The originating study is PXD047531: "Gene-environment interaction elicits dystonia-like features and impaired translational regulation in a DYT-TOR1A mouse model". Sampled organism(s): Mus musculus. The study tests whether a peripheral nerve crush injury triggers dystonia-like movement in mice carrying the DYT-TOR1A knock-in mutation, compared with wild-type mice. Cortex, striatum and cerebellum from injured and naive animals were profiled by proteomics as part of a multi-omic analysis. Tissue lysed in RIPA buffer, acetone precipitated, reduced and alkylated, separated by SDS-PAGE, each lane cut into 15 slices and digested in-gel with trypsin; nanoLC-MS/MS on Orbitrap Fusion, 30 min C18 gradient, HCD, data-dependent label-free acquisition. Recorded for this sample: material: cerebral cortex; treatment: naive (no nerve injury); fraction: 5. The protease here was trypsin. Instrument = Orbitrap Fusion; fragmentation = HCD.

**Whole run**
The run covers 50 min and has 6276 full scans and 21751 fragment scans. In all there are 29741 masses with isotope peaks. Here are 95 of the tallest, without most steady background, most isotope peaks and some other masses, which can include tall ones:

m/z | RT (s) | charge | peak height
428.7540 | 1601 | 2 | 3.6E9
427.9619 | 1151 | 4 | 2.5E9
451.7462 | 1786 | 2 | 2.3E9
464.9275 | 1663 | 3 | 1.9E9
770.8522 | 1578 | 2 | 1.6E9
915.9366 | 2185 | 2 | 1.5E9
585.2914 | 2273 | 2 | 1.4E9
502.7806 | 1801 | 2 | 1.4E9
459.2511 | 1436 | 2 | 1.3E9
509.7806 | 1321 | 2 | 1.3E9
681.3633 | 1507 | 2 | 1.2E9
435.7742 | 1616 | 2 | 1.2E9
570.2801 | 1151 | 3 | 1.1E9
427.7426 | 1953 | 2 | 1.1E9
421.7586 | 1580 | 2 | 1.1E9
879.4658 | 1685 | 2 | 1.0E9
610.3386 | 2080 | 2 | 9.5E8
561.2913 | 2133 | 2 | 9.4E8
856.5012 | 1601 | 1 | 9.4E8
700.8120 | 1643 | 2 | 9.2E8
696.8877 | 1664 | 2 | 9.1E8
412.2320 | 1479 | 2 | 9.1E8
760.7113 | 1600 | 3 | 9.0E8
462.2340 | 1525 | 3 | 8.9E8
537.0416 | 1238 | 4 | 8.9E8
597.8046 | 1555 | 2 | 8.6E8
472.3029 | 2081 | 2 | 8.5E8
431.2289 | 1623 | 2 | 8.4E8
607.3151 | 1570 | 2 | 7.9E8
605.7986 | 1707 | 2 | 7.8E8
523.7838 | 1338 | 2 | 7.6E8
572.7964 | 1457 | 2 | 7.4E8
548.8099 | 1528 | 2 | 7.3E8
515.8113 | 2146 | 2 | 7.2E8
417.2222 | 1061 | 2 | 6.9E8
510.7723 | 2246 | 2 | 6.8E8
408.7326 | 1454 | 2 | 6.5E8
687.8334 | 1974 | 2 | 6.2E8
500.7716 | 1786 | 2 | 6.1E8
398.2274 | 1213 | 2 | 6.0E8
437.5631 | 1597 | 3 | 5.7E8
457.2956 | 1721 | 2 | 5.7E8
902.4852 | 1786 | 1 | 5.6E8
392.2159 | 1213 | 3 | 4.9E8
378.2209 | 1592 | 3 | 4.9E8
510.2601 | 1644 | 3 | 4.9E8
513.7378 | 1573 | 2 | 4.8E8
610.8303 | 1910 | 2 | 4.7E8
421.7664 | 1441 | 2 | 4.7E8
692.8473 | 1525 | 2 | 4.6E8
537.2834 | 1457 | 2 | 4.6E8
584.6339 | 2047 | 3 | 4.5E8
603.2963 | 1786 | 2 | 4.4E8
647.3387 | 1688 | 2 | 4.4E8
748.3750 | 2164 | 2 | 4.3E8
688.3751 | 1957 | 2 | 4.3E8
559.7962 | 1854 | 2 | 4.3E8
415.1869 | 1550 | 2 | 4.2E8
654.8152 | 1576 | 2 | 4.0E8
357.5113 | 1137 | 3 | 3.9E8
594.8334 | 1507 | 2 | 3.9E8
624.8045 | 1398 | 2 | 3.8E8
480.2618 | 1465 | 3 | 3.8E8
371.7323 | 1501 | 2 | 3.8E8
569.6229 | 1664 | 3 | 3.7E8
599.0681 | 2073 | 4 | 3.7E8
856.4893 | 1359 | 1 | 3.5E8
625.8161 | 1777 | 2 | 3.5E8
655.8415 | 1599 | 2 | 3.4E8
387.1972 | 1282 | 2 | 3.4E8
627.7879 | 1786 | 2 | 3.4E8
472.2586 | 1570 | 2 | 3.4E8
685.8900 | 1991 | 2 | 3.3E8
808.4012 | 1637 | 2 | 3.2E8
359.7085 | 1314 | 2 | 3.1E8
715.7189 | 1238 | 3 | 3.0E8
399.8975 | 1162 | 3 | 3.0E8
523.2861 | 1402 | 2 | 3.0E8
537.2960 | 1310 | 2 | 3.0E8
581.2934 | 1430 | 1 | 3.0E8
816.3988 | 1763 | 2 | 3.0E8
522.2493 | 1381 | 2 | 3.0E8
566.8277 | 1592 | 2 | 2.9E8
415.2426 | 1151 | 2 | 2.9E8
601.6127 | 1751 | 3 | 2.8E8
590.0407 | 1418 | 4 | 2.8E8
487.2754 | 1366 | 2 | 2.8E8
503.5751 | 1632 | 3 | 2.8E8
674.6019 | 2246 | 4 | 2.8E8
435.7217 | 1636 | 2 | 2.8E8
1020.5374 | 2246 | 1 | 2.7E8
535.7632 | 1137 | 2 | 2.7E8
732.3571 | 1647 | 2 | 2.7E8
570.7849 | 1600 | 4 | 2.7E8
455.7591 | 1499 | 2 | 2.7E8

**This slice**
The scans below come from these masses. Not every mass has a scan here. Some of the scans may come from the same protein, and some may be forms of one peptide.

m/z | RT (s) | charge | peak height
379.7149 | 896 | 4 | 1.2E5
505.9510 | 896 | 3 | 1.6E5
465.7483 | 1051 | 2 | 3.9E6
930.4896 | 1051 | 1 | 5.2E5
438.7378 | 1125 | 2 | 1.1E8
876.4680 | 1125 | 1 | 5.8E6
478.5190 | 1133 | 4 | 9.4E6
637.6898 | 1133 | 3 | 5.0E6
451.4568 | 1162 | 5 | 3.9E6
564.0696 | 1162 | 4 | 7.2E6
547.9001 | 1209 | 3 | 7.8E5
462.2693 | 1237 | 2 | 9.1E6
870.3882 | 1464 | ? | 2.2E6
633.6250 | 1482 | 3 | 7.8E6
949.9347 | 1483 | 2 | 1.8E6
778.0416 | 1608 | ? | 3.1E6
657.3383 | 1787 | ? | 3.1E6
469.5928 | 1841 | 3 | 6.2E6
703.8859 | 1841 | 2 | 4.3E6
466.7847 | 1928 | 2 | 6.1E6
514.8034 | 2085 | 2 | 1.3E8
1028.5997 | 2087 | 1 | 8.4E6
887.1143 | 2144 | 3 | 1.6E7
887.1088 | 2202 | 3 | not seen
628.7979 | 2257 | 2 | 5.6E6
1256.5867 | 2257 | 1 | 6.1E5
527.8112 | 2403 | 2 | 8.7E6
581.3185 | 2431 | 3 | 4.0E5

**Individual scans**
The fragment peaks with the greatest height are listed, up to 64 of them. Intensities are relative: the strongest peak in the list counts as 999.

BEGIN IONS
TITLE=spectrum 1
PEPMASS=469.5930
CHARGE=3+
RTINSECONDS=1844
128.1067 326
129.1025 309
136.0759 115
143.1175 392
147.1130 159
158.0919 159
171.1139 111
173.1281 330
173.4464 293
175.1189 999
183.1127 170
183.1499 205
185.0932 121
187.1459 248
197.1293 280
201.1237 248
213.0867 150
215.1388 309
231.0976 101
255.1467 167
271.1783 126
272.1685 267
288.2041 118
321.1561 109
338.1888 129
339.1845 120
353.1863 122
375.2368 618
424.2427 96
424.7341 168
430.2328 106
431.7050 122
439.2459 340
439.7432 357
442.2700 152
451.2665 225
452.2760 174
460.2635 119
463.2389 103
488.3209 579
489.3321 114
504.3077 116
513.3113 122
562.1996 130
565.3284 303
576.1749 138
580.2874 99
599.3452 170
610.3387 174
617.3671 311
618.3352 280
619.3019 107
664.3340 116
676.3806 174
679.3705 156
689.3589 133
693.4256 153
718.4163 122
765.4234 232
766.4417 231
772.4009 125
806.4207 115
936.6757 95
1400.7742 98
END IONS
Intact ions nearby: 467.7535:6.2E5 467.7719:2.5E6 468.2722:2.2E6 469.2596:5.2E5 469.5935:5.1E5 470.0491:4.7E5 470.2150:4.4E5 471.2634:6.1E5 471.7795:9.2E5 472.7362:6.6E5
Candidates:
- KFNLDATELSIR - 0.99
Source protein: Syntaxin-6 (Stx6, Q9JKK1)
Marked peaks: 175.12 -> y1; 288.20 -> y2; 375.24 -> y3; 488.32 -> y4; 617.37 -> y5; 718.42 -> y6; 618.34 -> b5; 689.36 -> b6; 158.09 -> y1-NH3; 271.18 -> y2-NH3; 599.35 -> y5-H2O; 772.40 -> b7-H2O

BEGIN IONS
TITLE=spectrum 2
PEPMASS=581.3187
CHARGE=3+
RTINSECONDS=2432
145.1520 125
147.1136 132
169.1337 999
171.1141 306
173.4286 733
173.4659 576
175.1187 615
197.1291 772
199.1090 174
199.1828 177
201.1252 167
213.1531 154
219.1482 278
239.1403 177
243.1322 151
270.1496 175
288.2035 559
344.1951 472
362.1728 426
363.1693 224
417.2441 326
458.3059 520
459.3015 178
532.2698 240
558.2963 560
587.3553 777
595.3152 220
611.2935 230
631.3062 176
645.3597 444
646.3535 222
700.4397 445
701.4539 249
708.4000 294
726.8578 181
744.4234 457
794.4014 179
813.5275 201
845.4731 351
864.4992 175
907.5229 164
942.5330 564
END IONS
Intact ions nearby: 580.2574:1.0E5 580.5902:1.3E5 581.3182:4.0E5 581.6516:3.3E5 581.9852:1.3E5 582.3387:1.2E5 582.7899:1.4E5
Candidates:
- [+26.0157]-AVFVDLEPTVIDEIR - 0.90
Source protein: Tubulin alpha-4A chain (Tuba4a, P68368)
Marked peaks: 175.12 -> y1; 288.20 -> y2; 417.24 -> y3; 532.27 -> y4; 645.36 -> y5; 744.42 -> y6; 845.47 -> y7; 942.53 -> y8; 197.13 -> b2; 344.20 -> b3; 558.30 -> b5; 169.13 -> a2; 171.11 -> int PT-CO; 199.11 -> int PT; 201.13 -> int TV; 243.13 -> int LE; 362.17 -> int FVD

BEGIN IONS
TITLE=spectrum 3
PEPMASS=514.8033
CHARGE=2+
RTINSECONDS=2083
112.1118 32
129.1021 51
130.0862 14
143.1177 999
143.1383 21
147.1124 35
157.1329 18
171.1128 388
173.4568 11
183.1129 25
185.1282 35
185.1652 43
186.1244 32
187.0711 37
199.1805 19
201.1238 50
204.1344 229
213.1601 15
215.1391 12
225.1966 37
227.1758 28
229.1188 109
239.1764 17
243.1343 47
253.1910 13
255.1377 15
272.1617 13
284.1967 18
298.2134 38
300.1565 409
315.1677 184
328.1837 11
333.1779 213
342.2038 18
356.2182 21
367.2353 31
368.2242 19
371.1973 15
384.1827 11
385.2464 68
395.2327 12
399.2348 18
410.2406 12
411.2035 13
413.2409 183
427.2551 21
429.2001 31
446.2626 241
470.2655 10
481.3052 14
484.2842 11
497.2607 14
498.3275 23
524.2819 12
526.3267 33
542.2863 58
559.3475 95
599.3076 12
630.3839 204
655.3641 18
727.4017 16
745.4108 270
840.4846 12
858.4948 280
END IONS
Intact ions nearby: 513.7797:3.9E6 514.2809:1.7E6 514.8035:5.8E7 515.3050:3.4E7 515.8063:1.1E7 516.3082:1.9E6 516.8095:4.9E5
Candidates:
- AVLDALLEGK - 0.99
Source protein: Microtubule-associated protein 1B (Map1b, P14873) (or a close relative)
Marked peaks: 147.11 -> y1; 204.13 -> y2; 333.18 -> y3; 446.26 -> y4; 559.35 -> y5; 630.38 -> y6; 745.41 -> y7; 858.49 -> y8; 171.11 -> b2; 284.20 -> b3; 470.27 -> b5; 129.10 -> y1-H2O; 130.09 -> y1-NH3; 186.12 -> y2-H2O; 315.17 -> y3-H2O; 727.40 -> y7-H2O; 840.48 -> y8-H2O; 143.12 -> a2; 157.13 -> int AL-CO; 185.13 -> int AL; 185.17 -> int VL-CO; 187.07 -> int DA; 199.18 -> int LL-CO; 201.12 -> int LD-CO; 213.16 -> int VL; 215.14 -> int LE-CO; 227.18 -> int LL; 229.12 -> int LD; 243.13 -> int LE; 298.21 -> int ALL; 300.16 -> int LDA; 356.22 -> int LLE; 413.24 -> int LDAL; 427.26 -> int ALLE

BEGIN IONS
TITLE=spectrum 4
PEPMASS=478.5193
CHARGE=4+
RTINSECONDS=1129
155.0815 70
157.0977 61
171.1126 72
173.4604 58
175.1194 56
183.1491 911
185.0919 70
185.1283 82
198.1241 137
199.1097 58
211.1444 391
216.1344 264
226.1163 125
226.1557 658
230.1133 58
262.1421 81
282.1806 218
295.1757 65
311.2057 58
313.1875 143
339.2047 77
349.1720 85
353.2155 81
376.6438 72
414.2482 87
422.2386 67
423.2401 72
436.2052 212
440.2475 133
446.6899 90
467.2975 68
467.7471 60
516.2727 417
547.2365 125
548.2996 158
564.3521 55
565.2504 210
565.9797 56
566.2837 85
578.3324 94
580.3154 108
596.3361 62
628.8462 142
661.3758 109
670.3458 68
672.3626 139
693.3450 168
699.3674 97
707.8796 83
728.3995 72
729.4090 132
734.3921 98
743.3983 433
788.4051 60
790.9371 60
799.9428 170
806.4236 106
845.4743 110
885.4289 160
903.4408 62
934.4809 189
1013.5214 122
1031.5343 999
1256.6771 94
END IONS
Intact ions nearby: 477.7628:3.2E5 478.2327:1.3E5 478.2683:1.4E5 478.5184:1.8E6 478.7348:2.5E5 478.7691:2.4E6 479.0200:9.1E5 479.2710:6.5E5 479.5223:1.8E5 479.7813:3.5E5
Candidates:
- SKPLAASPKPGALKESSDK - 0.99
Source protein: Microtubule-associated protein 1B (Map1b, P14873)
Marked peaks: 262.14 -> y2; 349.17 -> y3; 436.21 -> y4; 565.25 -> y5; 693.35 -> y6; 806.42 -> y7; 934.48 -> y9; 467.75 -> y9++; 1031.53 -> y10; 516.27 -> y10++; 580.32 -> y11++; 1256.68 -> y12; 628.85 -> y12++; 672.36 -> y13++; 707.88 -> y14++; 743.40 -> y15++; 799.94 -> y16++; 565.98 -> y17+++; 216.13 -> b2; 313.19 -> b3; 157.10 -> b3++; 547.24 -> y5-H2O; 788.41 -> y7-H2O; 1013.52 -> y10-H2O; 699.37 -> y14-NH3++; 734.39 -> y15-H2O++; 790.94 -> y16-H2O++; 198.12 -> b2-H2O; 199.11 -> b2-NH3; 295.18 -> b3-H2O; 155.08 -> int PG; 183.15 -> int PL-CO; 185.09 -> int SP; 185.13 -> int LA; 211.14 -> int PL; 226.16 -> int KP; 230.11 -> int AAS; 282.18 -> int PLA; 339.20 -> int PGAL; 353.22 -> int PLAA; 440.25 -> int PLAAS; 467.30 -> int PGALK; 564.35 -> int PKPGAL; 596.34 -> int PGALKE

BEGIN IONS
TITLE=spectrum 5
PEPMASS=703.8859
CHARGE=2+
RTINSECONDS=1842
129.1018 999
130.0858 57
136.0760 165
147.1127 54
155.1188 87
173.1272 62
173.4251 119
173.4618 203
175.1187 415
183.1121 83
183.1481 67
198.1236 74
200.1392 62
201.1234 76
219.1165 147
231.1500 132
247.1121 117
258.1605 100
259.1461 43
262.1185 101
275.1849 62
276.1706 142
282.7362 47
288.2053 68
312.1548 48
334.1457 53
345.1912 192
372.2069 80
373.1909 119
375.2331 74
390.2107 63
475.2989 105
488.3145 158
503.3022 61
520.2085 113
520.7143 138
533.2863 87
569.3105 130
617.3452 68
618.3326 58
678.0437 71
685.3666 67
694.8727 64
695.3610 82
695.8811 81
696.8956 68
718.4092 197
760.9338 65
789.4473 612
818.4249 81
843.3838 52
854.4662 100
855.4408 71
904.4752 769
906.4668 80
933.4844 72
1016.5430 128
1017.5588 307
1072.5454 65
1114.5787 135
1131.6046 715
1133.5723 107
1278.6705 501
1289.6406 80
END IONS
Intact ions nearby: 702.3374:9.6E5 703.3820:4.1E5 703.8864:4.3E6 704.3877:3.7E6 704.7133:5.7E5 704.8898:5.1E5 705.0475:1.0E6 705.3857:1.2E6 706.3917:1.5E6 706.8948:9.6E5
Same neutral mass as scan 1, at another charge and at about the same time. The peaks in common include that scan's b5, y1, y2, y3, y4 and y6.
Candidates:
- KFNLDATELSIR - 0.99
Source protein: Syntaxin-6 (Stx6, Q9JKK1)
Marked peaks: 175.12 -> y1; 288.21 -> y2; 375.23 -> y3; 488.31 -> y4; 718.41 -> y6; 789.45 -> y7; 904.48 -> y8; 1017.56 -> y9; 1131.60 -> y10; 1278.67 -> y11; 276.17 -> b2; 390.21 -> b3; 503.30 -> b4; 618.33 -> b5; 345.19 -> b6++; 1114.58 -> y10-NH3; 258.16 -> b2-H2O; 259.15 -> b2-NH3; 372.21 -> b3-H2O; 373.19 -> b3-NH3; 694.87 -> precursor-H2O++; 695.36 -> precursor-NH3++; 173.13 -> int LS-CO; 183.11 -> int LS-H2O; 201.12 -> int LS; 262.12 -> int FN

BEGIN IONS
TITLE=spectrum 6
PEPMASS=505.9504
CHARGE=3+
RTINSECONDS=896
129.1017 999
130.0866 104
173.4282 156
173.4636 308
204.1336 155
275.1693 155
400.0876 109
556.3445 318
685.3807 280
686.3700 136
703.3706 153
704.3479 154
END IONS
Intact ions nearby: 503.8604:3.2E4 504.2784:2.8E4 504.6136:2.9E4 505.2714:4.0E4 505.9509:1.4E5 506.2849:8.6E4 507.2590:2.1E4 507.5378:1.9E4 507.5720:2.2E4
Candidates:
- KEESTKKEPLAAGK - 0.90
Source protein: Microtubule-associated protein 1B (Map1b, P14873)
Marked peaks: 204.13 -> y2; 275.17 -> y3; 556.34 -> y6; 685.38 -> y7; 703.37 -> b6; 129.10 -> y1-H2O; 130.09 -> y1-NH3

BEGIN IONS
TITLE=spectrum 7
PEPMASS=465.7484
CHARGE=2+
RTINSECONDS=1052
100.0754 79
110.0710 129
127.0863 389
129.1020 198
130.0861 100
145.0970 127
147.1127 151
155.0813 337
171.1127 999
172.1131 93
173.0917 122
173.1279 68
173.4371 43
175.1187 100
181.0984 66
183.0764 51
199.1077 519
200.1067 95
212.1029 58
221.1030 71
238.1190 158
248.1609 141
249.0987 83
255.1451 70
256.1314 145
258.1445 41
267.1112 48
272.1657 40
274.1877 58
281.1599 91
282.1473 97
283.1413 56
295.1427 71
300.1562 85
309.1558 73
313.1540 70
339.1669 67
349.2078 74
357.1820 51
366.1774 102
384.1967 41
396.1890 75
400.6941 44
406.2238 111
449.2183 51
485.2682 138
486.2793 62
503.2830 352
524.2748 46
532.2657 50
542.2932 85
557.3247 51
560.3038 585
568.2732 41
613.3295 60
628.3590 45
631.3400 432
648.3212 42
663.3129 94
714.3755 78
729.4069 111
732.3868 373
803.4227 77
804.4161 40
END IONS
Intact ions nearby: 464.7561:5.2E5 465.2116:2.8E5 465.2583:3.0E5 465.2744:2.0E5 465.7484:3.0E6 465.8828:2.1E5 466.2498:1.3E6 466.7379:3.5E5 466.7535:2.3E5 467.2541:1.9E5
Candidates:
- [+26.0157]-TATAGPGTTK - 0.85
Source protein: Microtubule-associated protein 1B (Map1b, P14873)
Marked peaks: 147.11 -> y1; 248.16 -> y2; 349.21 -> y3; 503.28 -> y5; 560.30 -> y6; 631.34 -> y7; 732.39 -> y8; 803.42 -> y9; 199.11 -> b2; 300.16 -> b3; 129.10 -> y1-H2O; 130.09 -> y1-NH3; 485.27 -> y5-H2O; 542.29 -> y6-H2O; 613.33 -> y7-H2O; 714.38 -> y8-H2O; 181.10 -> b2-H2O; 282.15 -> b3-H2O; 100.08 -> a1; 171.11 -> a2; 127.09 -> int GP-CO; 145.10 -> int AT-CO; 155.08 -> int GP; 173.09 -> int AT; 212.10 -> int GPG; 238.12 -> int PGT-H2O; 256.13 -> int PGT; 283.14 -> int AGPG

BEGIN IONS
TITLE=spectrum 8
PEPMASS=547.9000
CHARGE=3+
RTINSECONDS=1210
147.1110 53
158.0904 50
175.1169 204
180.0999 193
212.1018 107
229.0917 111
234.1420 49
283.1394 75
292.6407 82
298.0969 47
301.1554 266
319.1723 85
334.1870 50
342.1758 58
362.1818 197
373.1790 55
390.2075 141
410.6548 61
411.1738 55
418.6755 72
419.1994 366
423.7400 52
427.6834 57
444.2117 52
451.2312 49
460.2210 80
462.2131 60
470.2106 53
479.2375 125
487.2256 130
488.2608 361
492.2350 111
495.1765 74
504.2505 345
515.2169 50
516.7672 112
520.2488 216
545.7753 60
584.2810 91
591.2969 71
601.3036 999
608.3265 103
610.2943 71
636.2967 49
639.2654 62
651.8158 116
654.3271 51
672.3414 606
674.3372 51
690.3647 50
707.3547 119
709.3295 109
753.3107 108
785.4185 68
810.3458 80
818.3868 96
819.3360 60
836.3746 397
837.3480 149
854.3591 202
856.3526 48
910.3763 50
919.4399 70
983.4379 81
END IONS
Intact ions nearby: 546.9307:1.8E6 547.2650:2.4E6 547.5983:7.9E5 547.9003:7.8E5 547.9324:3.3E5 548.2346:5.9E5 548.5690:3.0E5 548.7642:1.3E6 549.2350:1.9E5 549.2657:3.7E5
Candidates:
- C[+57.0215]DM[+15.9949]EDERVVSTER - 0.99
Source protein: Ras-related protein Rab-3C (Rab3c, P62823)
Marked peaks: 175.12 -> y1; 492.24 -> y4; 591.30 -> y5; 690.36 -> y6; 423.74 -> y7++; 488.26 -> y8++; 545.78 -> y9++; 610.29 -> y10++; 158.09 -> y1-NH3
Probable second peptide in the scan: NNIHC[+57.0215]NTIAPNAGSR [z=3] - 229.09 -> b2; 319.17 -> y3; 342.18 -> b3; 390.21 -> y4; 504.25 -> y5; 601.30 -> y6; 639.27 -> b5; 672.34 -> y7; 785.42 -> y8

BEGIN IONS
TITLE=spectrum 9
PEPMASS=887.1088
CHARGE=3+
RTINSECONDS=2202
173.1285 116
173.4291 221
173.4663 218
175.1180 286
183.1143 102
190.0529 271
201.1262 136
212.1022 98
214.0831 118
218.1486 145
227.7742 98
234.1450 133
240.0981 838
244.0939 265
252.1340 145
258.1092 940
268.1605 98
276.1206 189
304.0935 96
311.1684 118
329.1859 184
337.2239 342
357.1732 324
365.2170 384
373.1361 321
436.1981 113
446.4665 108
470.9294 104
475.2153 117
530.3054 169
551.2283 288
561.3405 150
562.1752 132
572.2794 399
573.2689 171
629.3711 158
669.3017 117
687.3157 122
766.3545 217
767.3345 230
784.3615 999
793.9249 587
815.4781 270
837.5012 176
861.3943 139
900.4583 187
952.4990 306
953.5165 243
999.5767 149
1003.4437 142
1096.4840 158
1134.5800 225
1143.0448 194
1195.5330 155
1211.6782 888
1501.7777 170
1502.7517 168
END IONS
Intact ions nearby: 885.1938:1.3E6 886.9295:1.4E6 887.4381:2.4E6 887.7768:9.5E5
Candidates:
- SSTVPPGLPVYLDLC[+57.0215]YIPNHSN[+0.9840]SK - 0.80
- SSTVPPGLPVYLDLC[+57.0215]YIPN[+0.9840]HSNSK - 0.05
The fragments leave the site open.
Source protein: Microtubule-associated protein 1B (Map1b, P14873)
Marked peaks, taking the likeliest candidate: 234.15 -> y2; 436.20 -> y4; 573.27 -> y5; 687.32 -> y6; 784.36 -> y7; 1143.04 -> y20++; 276.12 -> b3; 1211.68 -> b12; 669.30 -> y6-H2O; 766.35 -> y7-H2O; 767.33 -> y7-NH3; 258.11 -> b3-H2O; 357.17 -> b4-H2O; 252.13 -> int PPG; 365.22 -> int PPGL; 561.34 -> int PPGLPV

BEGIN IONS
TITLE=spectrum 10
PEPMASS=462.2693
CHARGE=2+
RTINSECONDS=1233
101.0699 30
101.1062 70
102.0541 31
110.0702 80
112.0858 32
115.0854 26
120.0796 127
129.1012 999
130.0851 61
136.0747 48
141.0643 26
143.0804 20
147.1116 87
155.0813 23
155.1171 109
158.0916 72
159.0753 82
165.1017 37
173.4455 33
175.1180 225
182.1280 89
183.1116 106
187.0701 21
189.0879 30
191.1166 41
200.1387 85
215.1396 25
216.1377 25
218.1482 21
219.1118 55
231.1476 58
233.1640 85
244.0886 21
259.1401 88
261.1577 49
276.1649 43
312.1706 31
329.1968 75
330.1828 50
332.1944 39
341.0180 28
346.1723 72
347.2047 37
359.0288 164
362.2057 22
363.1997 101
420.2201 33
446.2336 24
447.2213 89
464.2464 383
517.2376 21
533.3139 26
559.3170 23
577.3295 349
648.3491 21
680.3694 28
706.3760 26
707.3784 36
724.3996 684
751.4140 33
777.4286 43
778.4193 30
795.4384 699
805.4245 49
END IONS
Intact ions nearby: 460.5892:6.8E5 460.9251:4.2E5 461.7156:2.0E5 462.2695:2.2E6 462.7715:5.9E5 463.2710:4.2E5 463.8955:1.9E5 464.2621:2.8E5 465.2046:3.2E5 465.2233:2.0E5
Candidates:
- KAFITSTR - 0.99
Source protein: Syntaxin-6 (Stx6, Q9JKK1)
Marked peaks: 175.12 -> y1; 276.16 -> y2; 363.20 -> y3; 464.25 -> y4; 577.33 -> y5; 724.40 -> y6; 795.44 -> y7; 200.14 -> b2; 347.20 -> b3; 158.09 -> y1-NH3; 259.14 -> y2-NH3; 346.17 -> y3-NH3; 446.23 -> y4-H2O; 447.22 -> y4-NH3; 559.32 -> y5-H2O; 706.38 -> y6-H2O; 707.38 -> y6-NH3; 777.43 -> y7-H2O; 778.42 -> y7-NH3; 182.13 -> b2-H2O; 183.11 -> b2-NH3; 329.20 -> b3-H2O; 330.18 -> b3-NH3; 101.11 -> a1; 189.09 -> int TS; 191.12 -> int AF-CO; 215.14 -> int IT; 219.11 -> int AF; 233.16 -> int FI-CO; 261.16 -> int FI; 332.19 -> int AFI; 362.21 -> int FIT; 112.09 -> imm(R-NH3); 120.08 -> imm(F)

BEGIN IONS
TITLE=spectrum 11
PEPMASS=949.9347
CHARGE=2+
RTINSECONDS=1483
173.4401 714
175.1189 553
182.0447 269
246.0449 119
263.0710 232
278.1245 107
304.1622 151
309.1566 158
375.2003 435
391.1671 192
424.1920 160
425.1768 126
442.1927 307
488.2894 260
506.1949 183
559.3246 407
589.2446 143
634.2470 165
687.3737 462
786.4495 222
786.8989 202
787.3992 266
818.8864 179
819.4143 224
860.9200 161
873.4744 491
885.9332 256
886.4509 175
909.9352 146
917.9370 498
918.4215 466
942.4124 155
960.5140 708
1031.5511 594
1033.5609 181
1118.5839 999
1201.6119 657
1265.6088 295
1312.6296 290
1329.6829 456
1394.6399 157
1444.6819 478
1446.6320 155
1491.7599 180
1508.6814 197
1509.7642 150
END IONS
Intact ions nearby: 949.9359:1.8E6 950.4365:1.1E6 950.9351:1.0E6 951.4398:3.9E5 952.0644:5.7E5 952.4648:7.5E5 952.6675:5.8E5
Candidates:
- DM[+15.9949]KDQM[+15.9949]SASSVQALAER - 0.99
Source protein: Syntaxin-6 (Stx6, Q9JKK1)
Marked peaks: 175.12 -> y1; 304.16 -> y2; 375.20 -> y3; 488.29 -> y4; 559.32 -> y5; 687.37 -> y6; 786.45 -> y7; 873.47 -> y8; 960.51 -> y9; 1031.55 -> y10; 1118.58 -> y11; 1265.61 -> y12; 1508.68 -> y14; 818.89 -> y15++; 263.07 -> b2; 391.17 -> b3; 506.19 -> b4; 634.25 -> b5; 1329.68 -> y13-CH4SO; 442.19 -> b4-CH4SO; 917.94 -> precursor-CH4SO++

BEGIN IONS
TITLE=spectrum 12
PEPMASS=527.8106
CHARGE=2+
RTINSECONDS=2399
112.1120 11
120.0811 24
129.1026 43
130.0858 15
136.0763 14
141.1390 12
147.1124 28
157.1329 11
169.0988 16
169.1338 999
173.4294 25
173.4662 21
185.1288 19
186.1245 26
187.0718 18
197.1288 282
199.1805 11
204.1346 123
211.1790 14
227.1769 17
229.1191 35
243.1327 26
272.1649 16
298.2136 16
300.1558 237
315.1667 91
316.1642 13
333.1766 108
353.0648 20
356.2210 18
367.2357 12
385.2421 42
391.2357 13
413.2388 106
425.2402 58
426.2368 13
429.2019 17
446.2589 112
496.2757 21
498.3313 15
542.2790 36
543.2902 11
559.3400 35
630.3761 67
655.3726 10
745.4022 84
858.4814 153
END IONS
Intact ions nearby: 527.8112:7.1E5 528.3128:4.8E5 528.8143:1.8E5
Relative to scan 3, this peptide measures about 26.01 Da heavier. The peaks in common include scan 3's y1, y2, y3, y4, y5, y6, y7 and y8. Shifted by that mass: that scan's b2 to 197.13, b5 to 496.28.
Candidates:
- [+26.0157]-AVLDALLEGK - 0.85
Source protein: Microtubule-associated protein 1B (Map1b, P14873) (or a close relative)
Marked peaks: 147.11 -> y1; 204.13 -> y2; 333.18 -> y3; 446.26 -> y4; 559.34 -> y5; 630.38 -> y6; 745.40 -> y7; 858.48 -> y8; 197.13 -> b2; 425.24 -> b4; 496.28 -> b5; 129.10 -> y1-H2O; 130.09 -> y1-NH3; 186.12 -> y2-H2O; 315.17 -> y3-H2O; 169.13 -> a2; 157.13 -> int AL-CO; 185.13 -> int AL; 187.07 -> int DA; 199.18 -> int LL-CO; 227.18 -> int LL; 229.12 -> int LD; 243.13 -> int LE; 298.21 -> int ALL; 300.16 -> int LDA; 413.24 -> int LDAL

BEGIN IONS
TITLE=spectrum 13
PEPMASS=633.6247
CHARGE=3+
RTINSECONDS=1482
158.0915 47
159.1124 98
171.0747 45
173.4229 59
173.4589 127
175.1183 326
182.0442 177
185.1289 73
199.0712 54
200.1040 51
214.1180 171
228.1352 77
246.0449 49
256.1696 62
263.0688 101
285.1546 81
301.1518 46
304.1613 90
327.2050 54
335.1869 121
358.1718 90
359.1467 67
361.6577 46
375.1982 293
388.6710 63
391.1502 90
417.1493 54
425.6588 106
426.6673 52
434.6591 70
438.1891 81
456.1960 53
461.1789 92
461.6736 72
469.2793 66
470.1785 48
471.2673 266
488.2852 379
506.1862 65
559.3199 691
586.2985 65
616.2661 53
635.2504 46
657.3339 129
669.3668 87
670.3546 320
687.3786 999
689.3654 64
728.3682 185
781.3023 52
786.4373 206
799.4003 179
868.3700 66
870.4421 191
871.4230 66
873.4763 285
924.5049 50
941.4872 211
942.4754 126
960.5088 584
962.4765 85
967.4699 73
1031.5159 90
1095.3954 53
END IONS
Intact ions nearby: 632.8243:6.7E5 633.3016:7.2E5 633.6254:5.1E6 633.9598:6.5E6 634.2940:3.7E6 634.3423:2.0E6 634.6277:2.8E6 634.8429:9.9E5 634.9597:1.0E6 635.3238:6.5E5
Same neutral mass as scan 11, at another charge and at about the same time. Shared peaks include scan 11's y2, y3, y4, y5, y6, y7, y8 and y9.
Candidates:
- DM[+15.9949]KDQM[+15.9949]SASSVQALAER - 0.99
Source protein: Syntaxin-6 (Stx6, Q9JKK1)
Marked peaks: 175.12 -> y1; 304.16 -> y2; 375.20 -> y3; 488.29 -> y4; 559.32 -> y5; 687.38 -> y6; 786.44 -> y7; 873.48 -> y8; 960.51 -> y9; 263.07 -> b2; 506.19 -> b4; 391.15 -> b6++; 434.66 -> b7++; 470.18 -> b8++; 158.09 -> y1-NH3; 358.17 -> y3-NH3; 669.37 -> y6-H2O; 670.35 -> y6-NH3; 335.19 -> y6-H2O++; 199.07 -> b2-CH4SO; 425.66 -> b7-H2O++; 461.18 -> b8-H2O++; 461.67 -> b8-NH3++; 1095.40 -> b10-H2O; 185.13 -> int AL; 200.10 -> int QA; 228.14 -> int VQ

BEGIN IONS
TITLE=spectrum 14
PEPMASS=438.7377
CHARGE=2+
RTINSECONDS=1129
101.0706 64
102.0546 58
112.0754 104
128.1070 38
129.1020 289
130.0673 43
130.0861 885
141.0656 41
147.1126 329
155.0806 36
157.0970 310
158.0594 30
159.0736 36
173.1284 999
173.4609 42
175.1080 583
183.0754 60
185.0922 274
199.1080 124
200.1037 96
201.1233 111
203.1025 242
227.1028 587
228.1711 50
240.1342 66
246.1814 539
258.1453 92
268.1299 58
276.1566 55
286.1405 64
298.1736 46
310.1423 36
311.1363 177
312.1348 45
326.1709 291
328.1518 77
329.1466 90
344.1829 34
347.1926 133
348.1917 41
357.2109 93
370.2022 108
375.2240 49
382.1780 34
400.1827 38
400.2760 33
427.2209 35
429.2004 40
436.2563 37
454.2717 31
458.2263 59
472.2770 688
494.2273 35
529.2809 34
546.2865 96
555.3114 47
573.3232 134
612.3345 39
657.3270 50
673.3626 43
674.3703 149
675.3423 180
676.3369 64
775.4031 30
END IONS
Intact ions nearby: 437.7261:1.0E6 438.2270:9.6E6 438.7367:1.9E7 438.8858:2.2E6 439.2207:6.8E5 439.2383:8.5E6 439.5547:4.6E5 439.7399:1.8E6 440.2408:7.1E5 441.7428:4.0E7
Candidates:
- TTTTPEVK - 0.99
Source protein: Microtubule-associated protein 1B (Map1b, P14873)
Marked peaks: 147.11 -> y1; 246.18 -> y2; 375.22 -> y3; 472.28 -> y4; 573.32 -> y5; 674.37 -> y6; 203.10 -> b2; 129.10 -> y1-H2O; 130.09 -> y1-NH3; 228.17 -> y2-H2O; 357.21 -> y3-H2O; 555.31 -> y5-H2O; 185.09 -> b2-H2O; 286.14 -> b3-H2O; 175.11 -> a2; 276.16 -> a3; 199.11 -> int TP; 227.10 -> int PE; 310.14 -> int TPE-H2O; 326.17 -> int PEV; 328.15 -> int TPE; 427.22 -> int TPEV; 429.20 -> int TTPE; 102.05 -> imm(E)

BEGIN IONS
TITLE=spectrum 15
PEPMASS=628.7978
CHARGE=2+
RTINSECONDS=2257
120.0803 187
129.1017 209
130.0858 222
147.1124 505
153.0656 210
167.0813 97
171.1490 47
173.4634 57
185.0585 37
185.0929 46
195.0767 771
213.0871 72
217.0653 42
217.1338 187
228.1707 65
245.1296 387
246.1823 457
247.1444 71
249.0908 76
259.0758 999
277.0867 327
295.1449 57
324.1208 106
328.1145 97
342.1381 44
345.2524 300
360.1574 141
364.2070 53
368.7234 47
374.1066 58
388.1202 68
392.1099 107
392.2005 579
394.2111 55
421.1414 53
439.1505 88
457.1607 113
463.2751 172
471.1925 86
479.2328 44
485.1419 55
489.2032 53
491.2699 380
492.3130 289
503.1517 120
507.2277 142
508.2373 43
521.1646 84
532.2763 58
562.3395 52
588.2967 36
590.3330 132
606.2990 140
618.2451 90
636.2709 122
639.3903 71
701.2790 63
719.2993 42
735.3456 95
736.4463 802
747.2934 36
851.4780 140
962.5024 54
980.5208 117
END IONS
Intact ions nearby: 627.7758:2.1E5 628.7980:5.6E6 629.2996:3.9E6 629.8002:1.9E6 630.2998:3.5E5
Candidates:
- [+42.0106]-SM[+15.9949]EDPFFVVK - 0.99
Source protein: Syntaxin-6 (Stx6, Q9JKK1)
Marked peaks: 147.11 -> y1; 246.18 -> y2; 345.25 -> y3; 492.31 -> y4; 639.39 -> y5; 736.45 -> y6; 368.72 -> y6++; 851.48 -> y7; 980.52 -> y8; 277.09 -> b2; 521.16 -> b4; 129.10 -> y1-H2O; 130.09 -> y1-NH3; 228.17 -> y2-H2O; 962.50 -> y8-H2O; 213.09 -> b2-CH4SO; 259.08 -> b2-H2O; 388.12 -> b3-H2O; 457.16 -> b4-CH4SO; 503.15 -> b4-H2O; 701.28 -> b6-CH4SO; 249.09 -> a2; 217.13 -> int PF-CO; 245.13 -> int PF; 247.14 -> int FV; 295.14 -> int FF; 360.16 -> int DPF; 392.20 -> int PFF; 489.20 -> int EDPF; 491.27 -> int PFFV; 507.23 -> int DPFF; 590.33 -> int PFFVV; 120.08 -> imm(F)

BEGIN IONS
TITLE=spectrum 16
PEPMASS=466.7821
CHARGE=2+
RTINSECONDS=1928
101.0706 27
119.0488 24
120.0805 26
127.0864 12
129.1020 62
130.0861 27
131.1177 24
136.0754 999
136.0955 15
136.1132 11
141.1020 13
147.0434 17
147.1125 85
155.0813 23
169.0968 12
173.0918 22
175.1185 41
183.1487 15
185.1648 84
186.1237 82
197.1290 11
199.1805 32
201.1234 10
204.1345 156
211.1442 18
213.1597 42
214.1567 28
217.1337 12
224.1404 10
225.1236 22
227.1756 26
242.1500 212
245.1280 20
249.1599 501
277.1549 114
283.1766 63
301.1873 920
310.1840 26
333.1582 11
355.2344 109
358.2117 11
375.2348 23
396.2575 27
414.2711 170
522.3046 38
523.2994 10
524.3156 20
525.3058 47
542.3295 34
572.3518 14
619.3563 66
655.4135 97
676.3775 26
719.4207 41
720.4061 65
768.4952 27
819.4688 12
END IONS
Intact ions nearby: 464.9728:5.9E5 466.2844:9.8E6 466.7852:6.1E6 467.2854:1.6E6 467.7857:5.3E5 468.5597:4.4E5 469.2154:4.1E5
Candidates:
- IVTPFLSR - 0.90
Source protein: Proline-rich protein 7 (Prr7, Q3V0I2)
Marked peaks: 175.12 -> y1; 375.23 -> y3; 522.30 -> y4; 619.36 -> y5; 310.18 -> y5++; 720.41 -> y6; 819.47 -> y7; 213.16 -> b2; 245.13 -> y2-NH3; 358.21 -> y3-NH3; 185.16 -> a2; 120.08 -> imm(F)
Probable second peptide in the scan: YLLQLPGK [z=2] - 147.11 -> y1; 204.13 -> y2; 277.15 -> b2; 301.19 -> y3; 414.27 -> y4; 542.33 -> y5; 655.41 -> y6; 768.50 -> y7

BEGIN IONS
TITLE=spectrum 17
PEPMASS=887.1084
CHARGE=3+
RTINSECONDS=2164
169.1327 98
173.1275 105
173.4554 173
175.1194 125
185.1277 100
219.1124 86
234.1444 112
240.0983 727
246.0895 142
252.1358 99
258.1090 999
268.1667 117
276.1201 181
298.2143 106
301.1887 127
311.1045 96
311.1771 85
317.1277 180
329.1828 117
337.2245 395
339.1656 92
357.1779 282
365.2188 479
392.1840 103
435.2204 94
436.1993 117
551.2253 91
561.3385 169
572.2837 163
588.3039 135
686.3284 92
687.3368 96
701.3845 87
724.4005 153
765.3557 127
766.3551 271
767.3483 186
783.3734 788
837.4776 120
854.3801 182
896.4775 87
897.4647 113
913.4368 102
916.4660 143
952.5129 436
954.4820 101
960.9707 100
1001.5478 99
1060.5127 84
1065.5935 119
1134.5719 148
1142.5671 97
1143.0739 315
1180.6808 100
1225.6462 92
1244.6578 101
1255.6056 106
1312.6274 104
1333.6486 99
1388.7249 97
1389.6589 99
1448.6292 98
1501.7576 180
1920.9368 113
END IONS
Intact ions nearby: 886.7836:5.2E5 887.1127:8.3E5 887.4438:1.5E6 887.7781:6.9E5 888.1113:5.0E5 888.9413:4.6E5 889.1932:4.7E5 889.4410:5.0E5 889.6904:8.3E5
Candidates: none found

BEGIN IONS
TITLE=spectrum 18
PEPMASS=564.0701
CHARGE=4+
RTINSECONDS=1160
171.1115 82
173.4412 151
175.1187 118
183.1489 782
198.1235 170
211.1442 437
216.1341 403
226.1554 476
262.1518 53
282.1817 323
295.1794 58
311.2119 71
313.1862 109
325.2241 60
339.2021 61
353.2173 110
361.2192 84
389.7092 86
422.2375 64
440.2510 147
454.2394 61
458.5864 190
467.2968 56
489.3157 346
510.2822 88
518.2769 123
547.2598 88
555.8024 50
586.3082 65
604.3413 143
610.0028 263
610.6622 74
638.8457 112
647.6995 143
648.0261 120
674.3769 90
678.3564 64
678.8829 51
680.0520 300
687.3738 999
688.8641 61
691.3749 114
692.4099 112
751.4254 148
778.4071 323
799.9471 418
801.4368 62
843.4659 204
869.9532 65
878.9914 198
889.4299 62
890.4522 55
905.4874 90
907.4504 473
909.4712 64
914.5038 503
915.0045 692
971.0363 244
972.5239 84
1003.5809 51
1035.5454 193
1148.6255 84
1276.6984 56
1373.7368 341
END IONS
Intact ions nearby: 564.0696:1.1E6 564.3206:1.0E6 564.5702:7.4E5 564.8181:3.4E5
Compared with scan 4, the neutral mass is about 342.20 Da heavier. Recurring here: that scan's b2 and b3. Moved by the same mass: that scan's y2 to 604.34 (y5 here), y3 to 691.37 (y6 here), y4 to 778.41 (y7 here), y5 to 907.45 (y8 here), y6 to 1035.55 (y9 here).
Candidates:
- SKPLAASPKPGALKESSDKVSR - 0.99
Source protein: Microtubule-associated protein 1B (Map1b, P14873)
Marked peaks: 175.12 -> y1; 262.15 -> y2; 361.22 -> y3; 489.32 -> y4; 604.34 -> y5; 691.37 -> y6; 778.41 -> y7; 389.71 -> y7++; 907.45 -> y8; 1035.55 -> y9; 518.28 -> y9++; 1148.63 -> y10; 1276.70 -> y12; 638.85 -> y12++; 1373.74 -> y13; 687.37 -> y13++; 458.59 -> y13+++; 751.43 -> y14++; 799.95 -> y15++; 843.47 -> y16++; 878.99 -> y17++; 914.50 -> y18++; 610.00 -> y18+++; 971.04 -> y19++; 647.70 -> y19+++; 680.05 -> y20+++; 216.13 -> b2; 313.19 -> b3; 889.43 -> y8-H2O; 905.49 -> y18-H2O++; 198.12 -> b2-H2O; 295.18 -> b3-H2O; 183.15 -> int PL-CO; 211.14 -> int PL; 226.16 -> int KP; 282.18 -> int PLA; 339.20 -> int PGAL; 353.22 -> int PLAA; 440.25 -> int PLAAS; 467.30 -> int PGALK; 915.00 -> y18++ iso1

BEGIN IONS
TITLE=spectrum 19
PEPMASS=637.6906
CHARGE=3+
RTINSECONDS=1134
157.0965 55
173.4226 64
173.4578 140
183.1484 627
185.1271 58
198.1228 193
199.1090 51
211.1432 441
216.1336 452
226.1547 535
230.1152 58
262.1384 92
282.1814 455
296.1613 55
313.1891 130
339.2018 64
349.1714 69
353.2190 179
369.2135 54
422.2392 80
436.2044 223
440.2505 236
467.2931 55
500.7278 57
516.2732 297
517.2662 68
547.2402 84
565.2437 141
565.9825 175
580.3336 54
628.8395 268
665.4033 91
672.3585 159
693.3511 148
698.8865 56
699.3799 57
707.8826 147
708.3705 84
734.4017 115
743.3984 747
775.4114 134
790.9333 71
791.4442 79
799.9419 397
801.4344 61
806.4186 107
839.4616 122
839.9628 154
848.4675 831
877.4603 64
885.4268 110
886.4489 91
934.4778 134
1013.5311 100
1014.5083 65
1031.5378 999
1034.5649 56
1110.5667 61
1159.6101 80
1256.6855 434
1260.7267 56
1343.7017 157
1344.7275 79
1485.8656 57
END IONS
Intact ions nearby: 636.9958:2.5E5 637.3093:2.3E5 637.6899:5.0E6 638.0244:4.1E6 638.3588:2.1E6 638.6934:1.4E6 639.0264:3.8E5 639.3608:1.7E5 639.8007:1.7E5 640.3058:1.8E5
Same neutral mass as scan 4, in a different charge state and at about the same time. Shared peaks include that scan's y10++, y12, y12++, y13++, y14++, y15++, y16++ and y17+++.
Candidates:
- SKPLAASPKPGALKESSDK - 0.99
Source protein: Microtubule-associated protein 1B (Map1b, P14873)
Marked peaks: 262.14 -> y2; 349.17 -> y3; 436.20 -> y4; 565.24 -> y5; 693.35 -> y6; 806.42 -> y7; 877.46 -> y8; 934.48 -> y9; 1031.54 -> y10; 516.27 -> y10++; 1159.61 -> y11; 1256.69 -> y12; 628.84 -> y12++; 1343.70 -> y13; 672.36 -> y13++; 707.88 -> y14++; 743.40 -> y15++; 799.94 -> y16++; 848.47 -> y17++; 565.98 -> y17+++; 216.13 -> b2; 313.19 -> b3; 157.10 -> b3++; 547.24 -> y5-H2O; 1013.53 -> y10-H2O; 1014.51 -> y10-NH3; 698.89 -> y14-H2O++; 699.38 -> y14-NH3++; 734.40 -> y15-H2O++; 790.93 -> y16-H2O++; 839.46 -> y17-H2O++; 839.96 -> y17-NH3++; 198.12 -> b2-H2O; 199.11 -> b2-NH3; 296.16 -> b3-NH3; 665.40 -> b14-NH3++; 183.15 -> int PL-CO; 185.13 -> int LA; 211.14 -> int PL; 226.15 -> int KP; 230.12 -> int AAS; 282.18 -> int PLA; 339.20 -> int PGAL; 353.22 -> int PLAA; 440.25 -> int PLAAS; 467.29 -> int PGALK

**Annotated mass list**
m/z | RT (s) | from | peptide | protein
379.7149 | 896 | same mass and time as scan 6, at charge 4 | KEESTKKEPLAAGK | Map1b
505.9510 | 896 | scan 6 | KEESTKKEPLAAGK | Map1b
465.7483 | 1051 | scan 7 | [+26.0157]-TATAGPGTTK | Map1b
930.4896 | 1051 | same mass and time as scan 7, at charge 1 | [+26.0157]-TATAGPGTTK | Map1b
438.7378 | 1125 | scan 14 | TTTTPEVK | Map1b
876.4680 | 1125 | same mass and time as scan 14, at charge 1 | TTTTPEVK | Map1b
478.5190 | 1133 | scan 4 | SKPLAASPKPGALKESSDK | Map1b
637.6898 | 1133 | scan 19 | SKPLAASPKPGALKESSDK | Map1b
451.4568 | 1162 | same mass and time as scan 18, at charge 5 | SKPLAASPKPGALKESSDKVSR | Map1b
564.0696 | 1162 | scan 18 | SKPLAASPKPGALKESSDKVSR | Map1b
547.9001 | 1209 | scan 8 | C[+57.0215]DM[+15.9949]EDERVVSTER | Rab3c
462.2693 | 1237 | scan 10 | KAFITSTR | Stx6
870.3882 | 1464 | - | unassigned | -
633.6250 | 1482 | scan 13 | DM[+15.9949]KDQM[+15.9949]SASSVQALAER | Stx6
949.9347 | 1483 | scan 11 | DM[+15.9949]KDQM[+15.9949]SASSVQALAER | Stx6
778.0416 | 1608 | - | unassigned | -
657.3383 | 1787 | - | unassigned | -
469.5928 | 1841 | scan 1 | KFNLDATELSIR | Stx6
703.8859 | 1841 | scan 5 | KFNLDATELSIR | Stx6
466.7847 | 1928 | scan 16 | IVTPFLSR | Prr7
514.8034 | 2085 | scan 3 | AVLDALLEGK | Map1b (or a close relative)
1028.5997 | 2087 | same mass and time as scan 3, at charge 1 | AVLDALLEGK | Map1b (or a close relative)
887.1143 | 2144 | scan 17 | unassigned | -
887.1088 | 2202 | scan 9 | SSTVPPGLPVYLDLC[+57.0215]YIPNHSN[+0.9840]SK (site uncertain) | Map1b
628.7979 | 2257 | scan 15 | [+42.0106]-SM[+15.9949]EDPFFVVK | Stx6
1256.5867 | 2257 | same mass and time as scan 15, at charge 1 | [+42.0106]-SM[+15.9949]EDPFFVVK | Stx6
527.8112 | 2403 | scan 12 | [+26.0157]-AVLDALLEGK | Map1b (or a close relative)
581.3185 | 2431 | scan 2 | [+26.0157]-AVFVDLEPTVIDEIR | Tuba4a

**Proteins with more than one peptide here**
- Scans 1, 5, 10, 11, 13 and 15: 4 peptides of Syntaxin-6 (Stx6, Q9JKK1). These scans cover residues 2-11, 77-96 and 101-117 of its 255 residues.
- Scans 3, 4, 6, 7, 9, 12, 14, 18 and 19: 7 peptides of Microtubule-associated protein 1B (Map1b, P14873). These scans cover residues 759-772, 2261-2282, 2298-2305, 2330-2339, 2343-2366 and 2396-2405 of its 2464 residues. 1 of the peptides could also come from a close relative.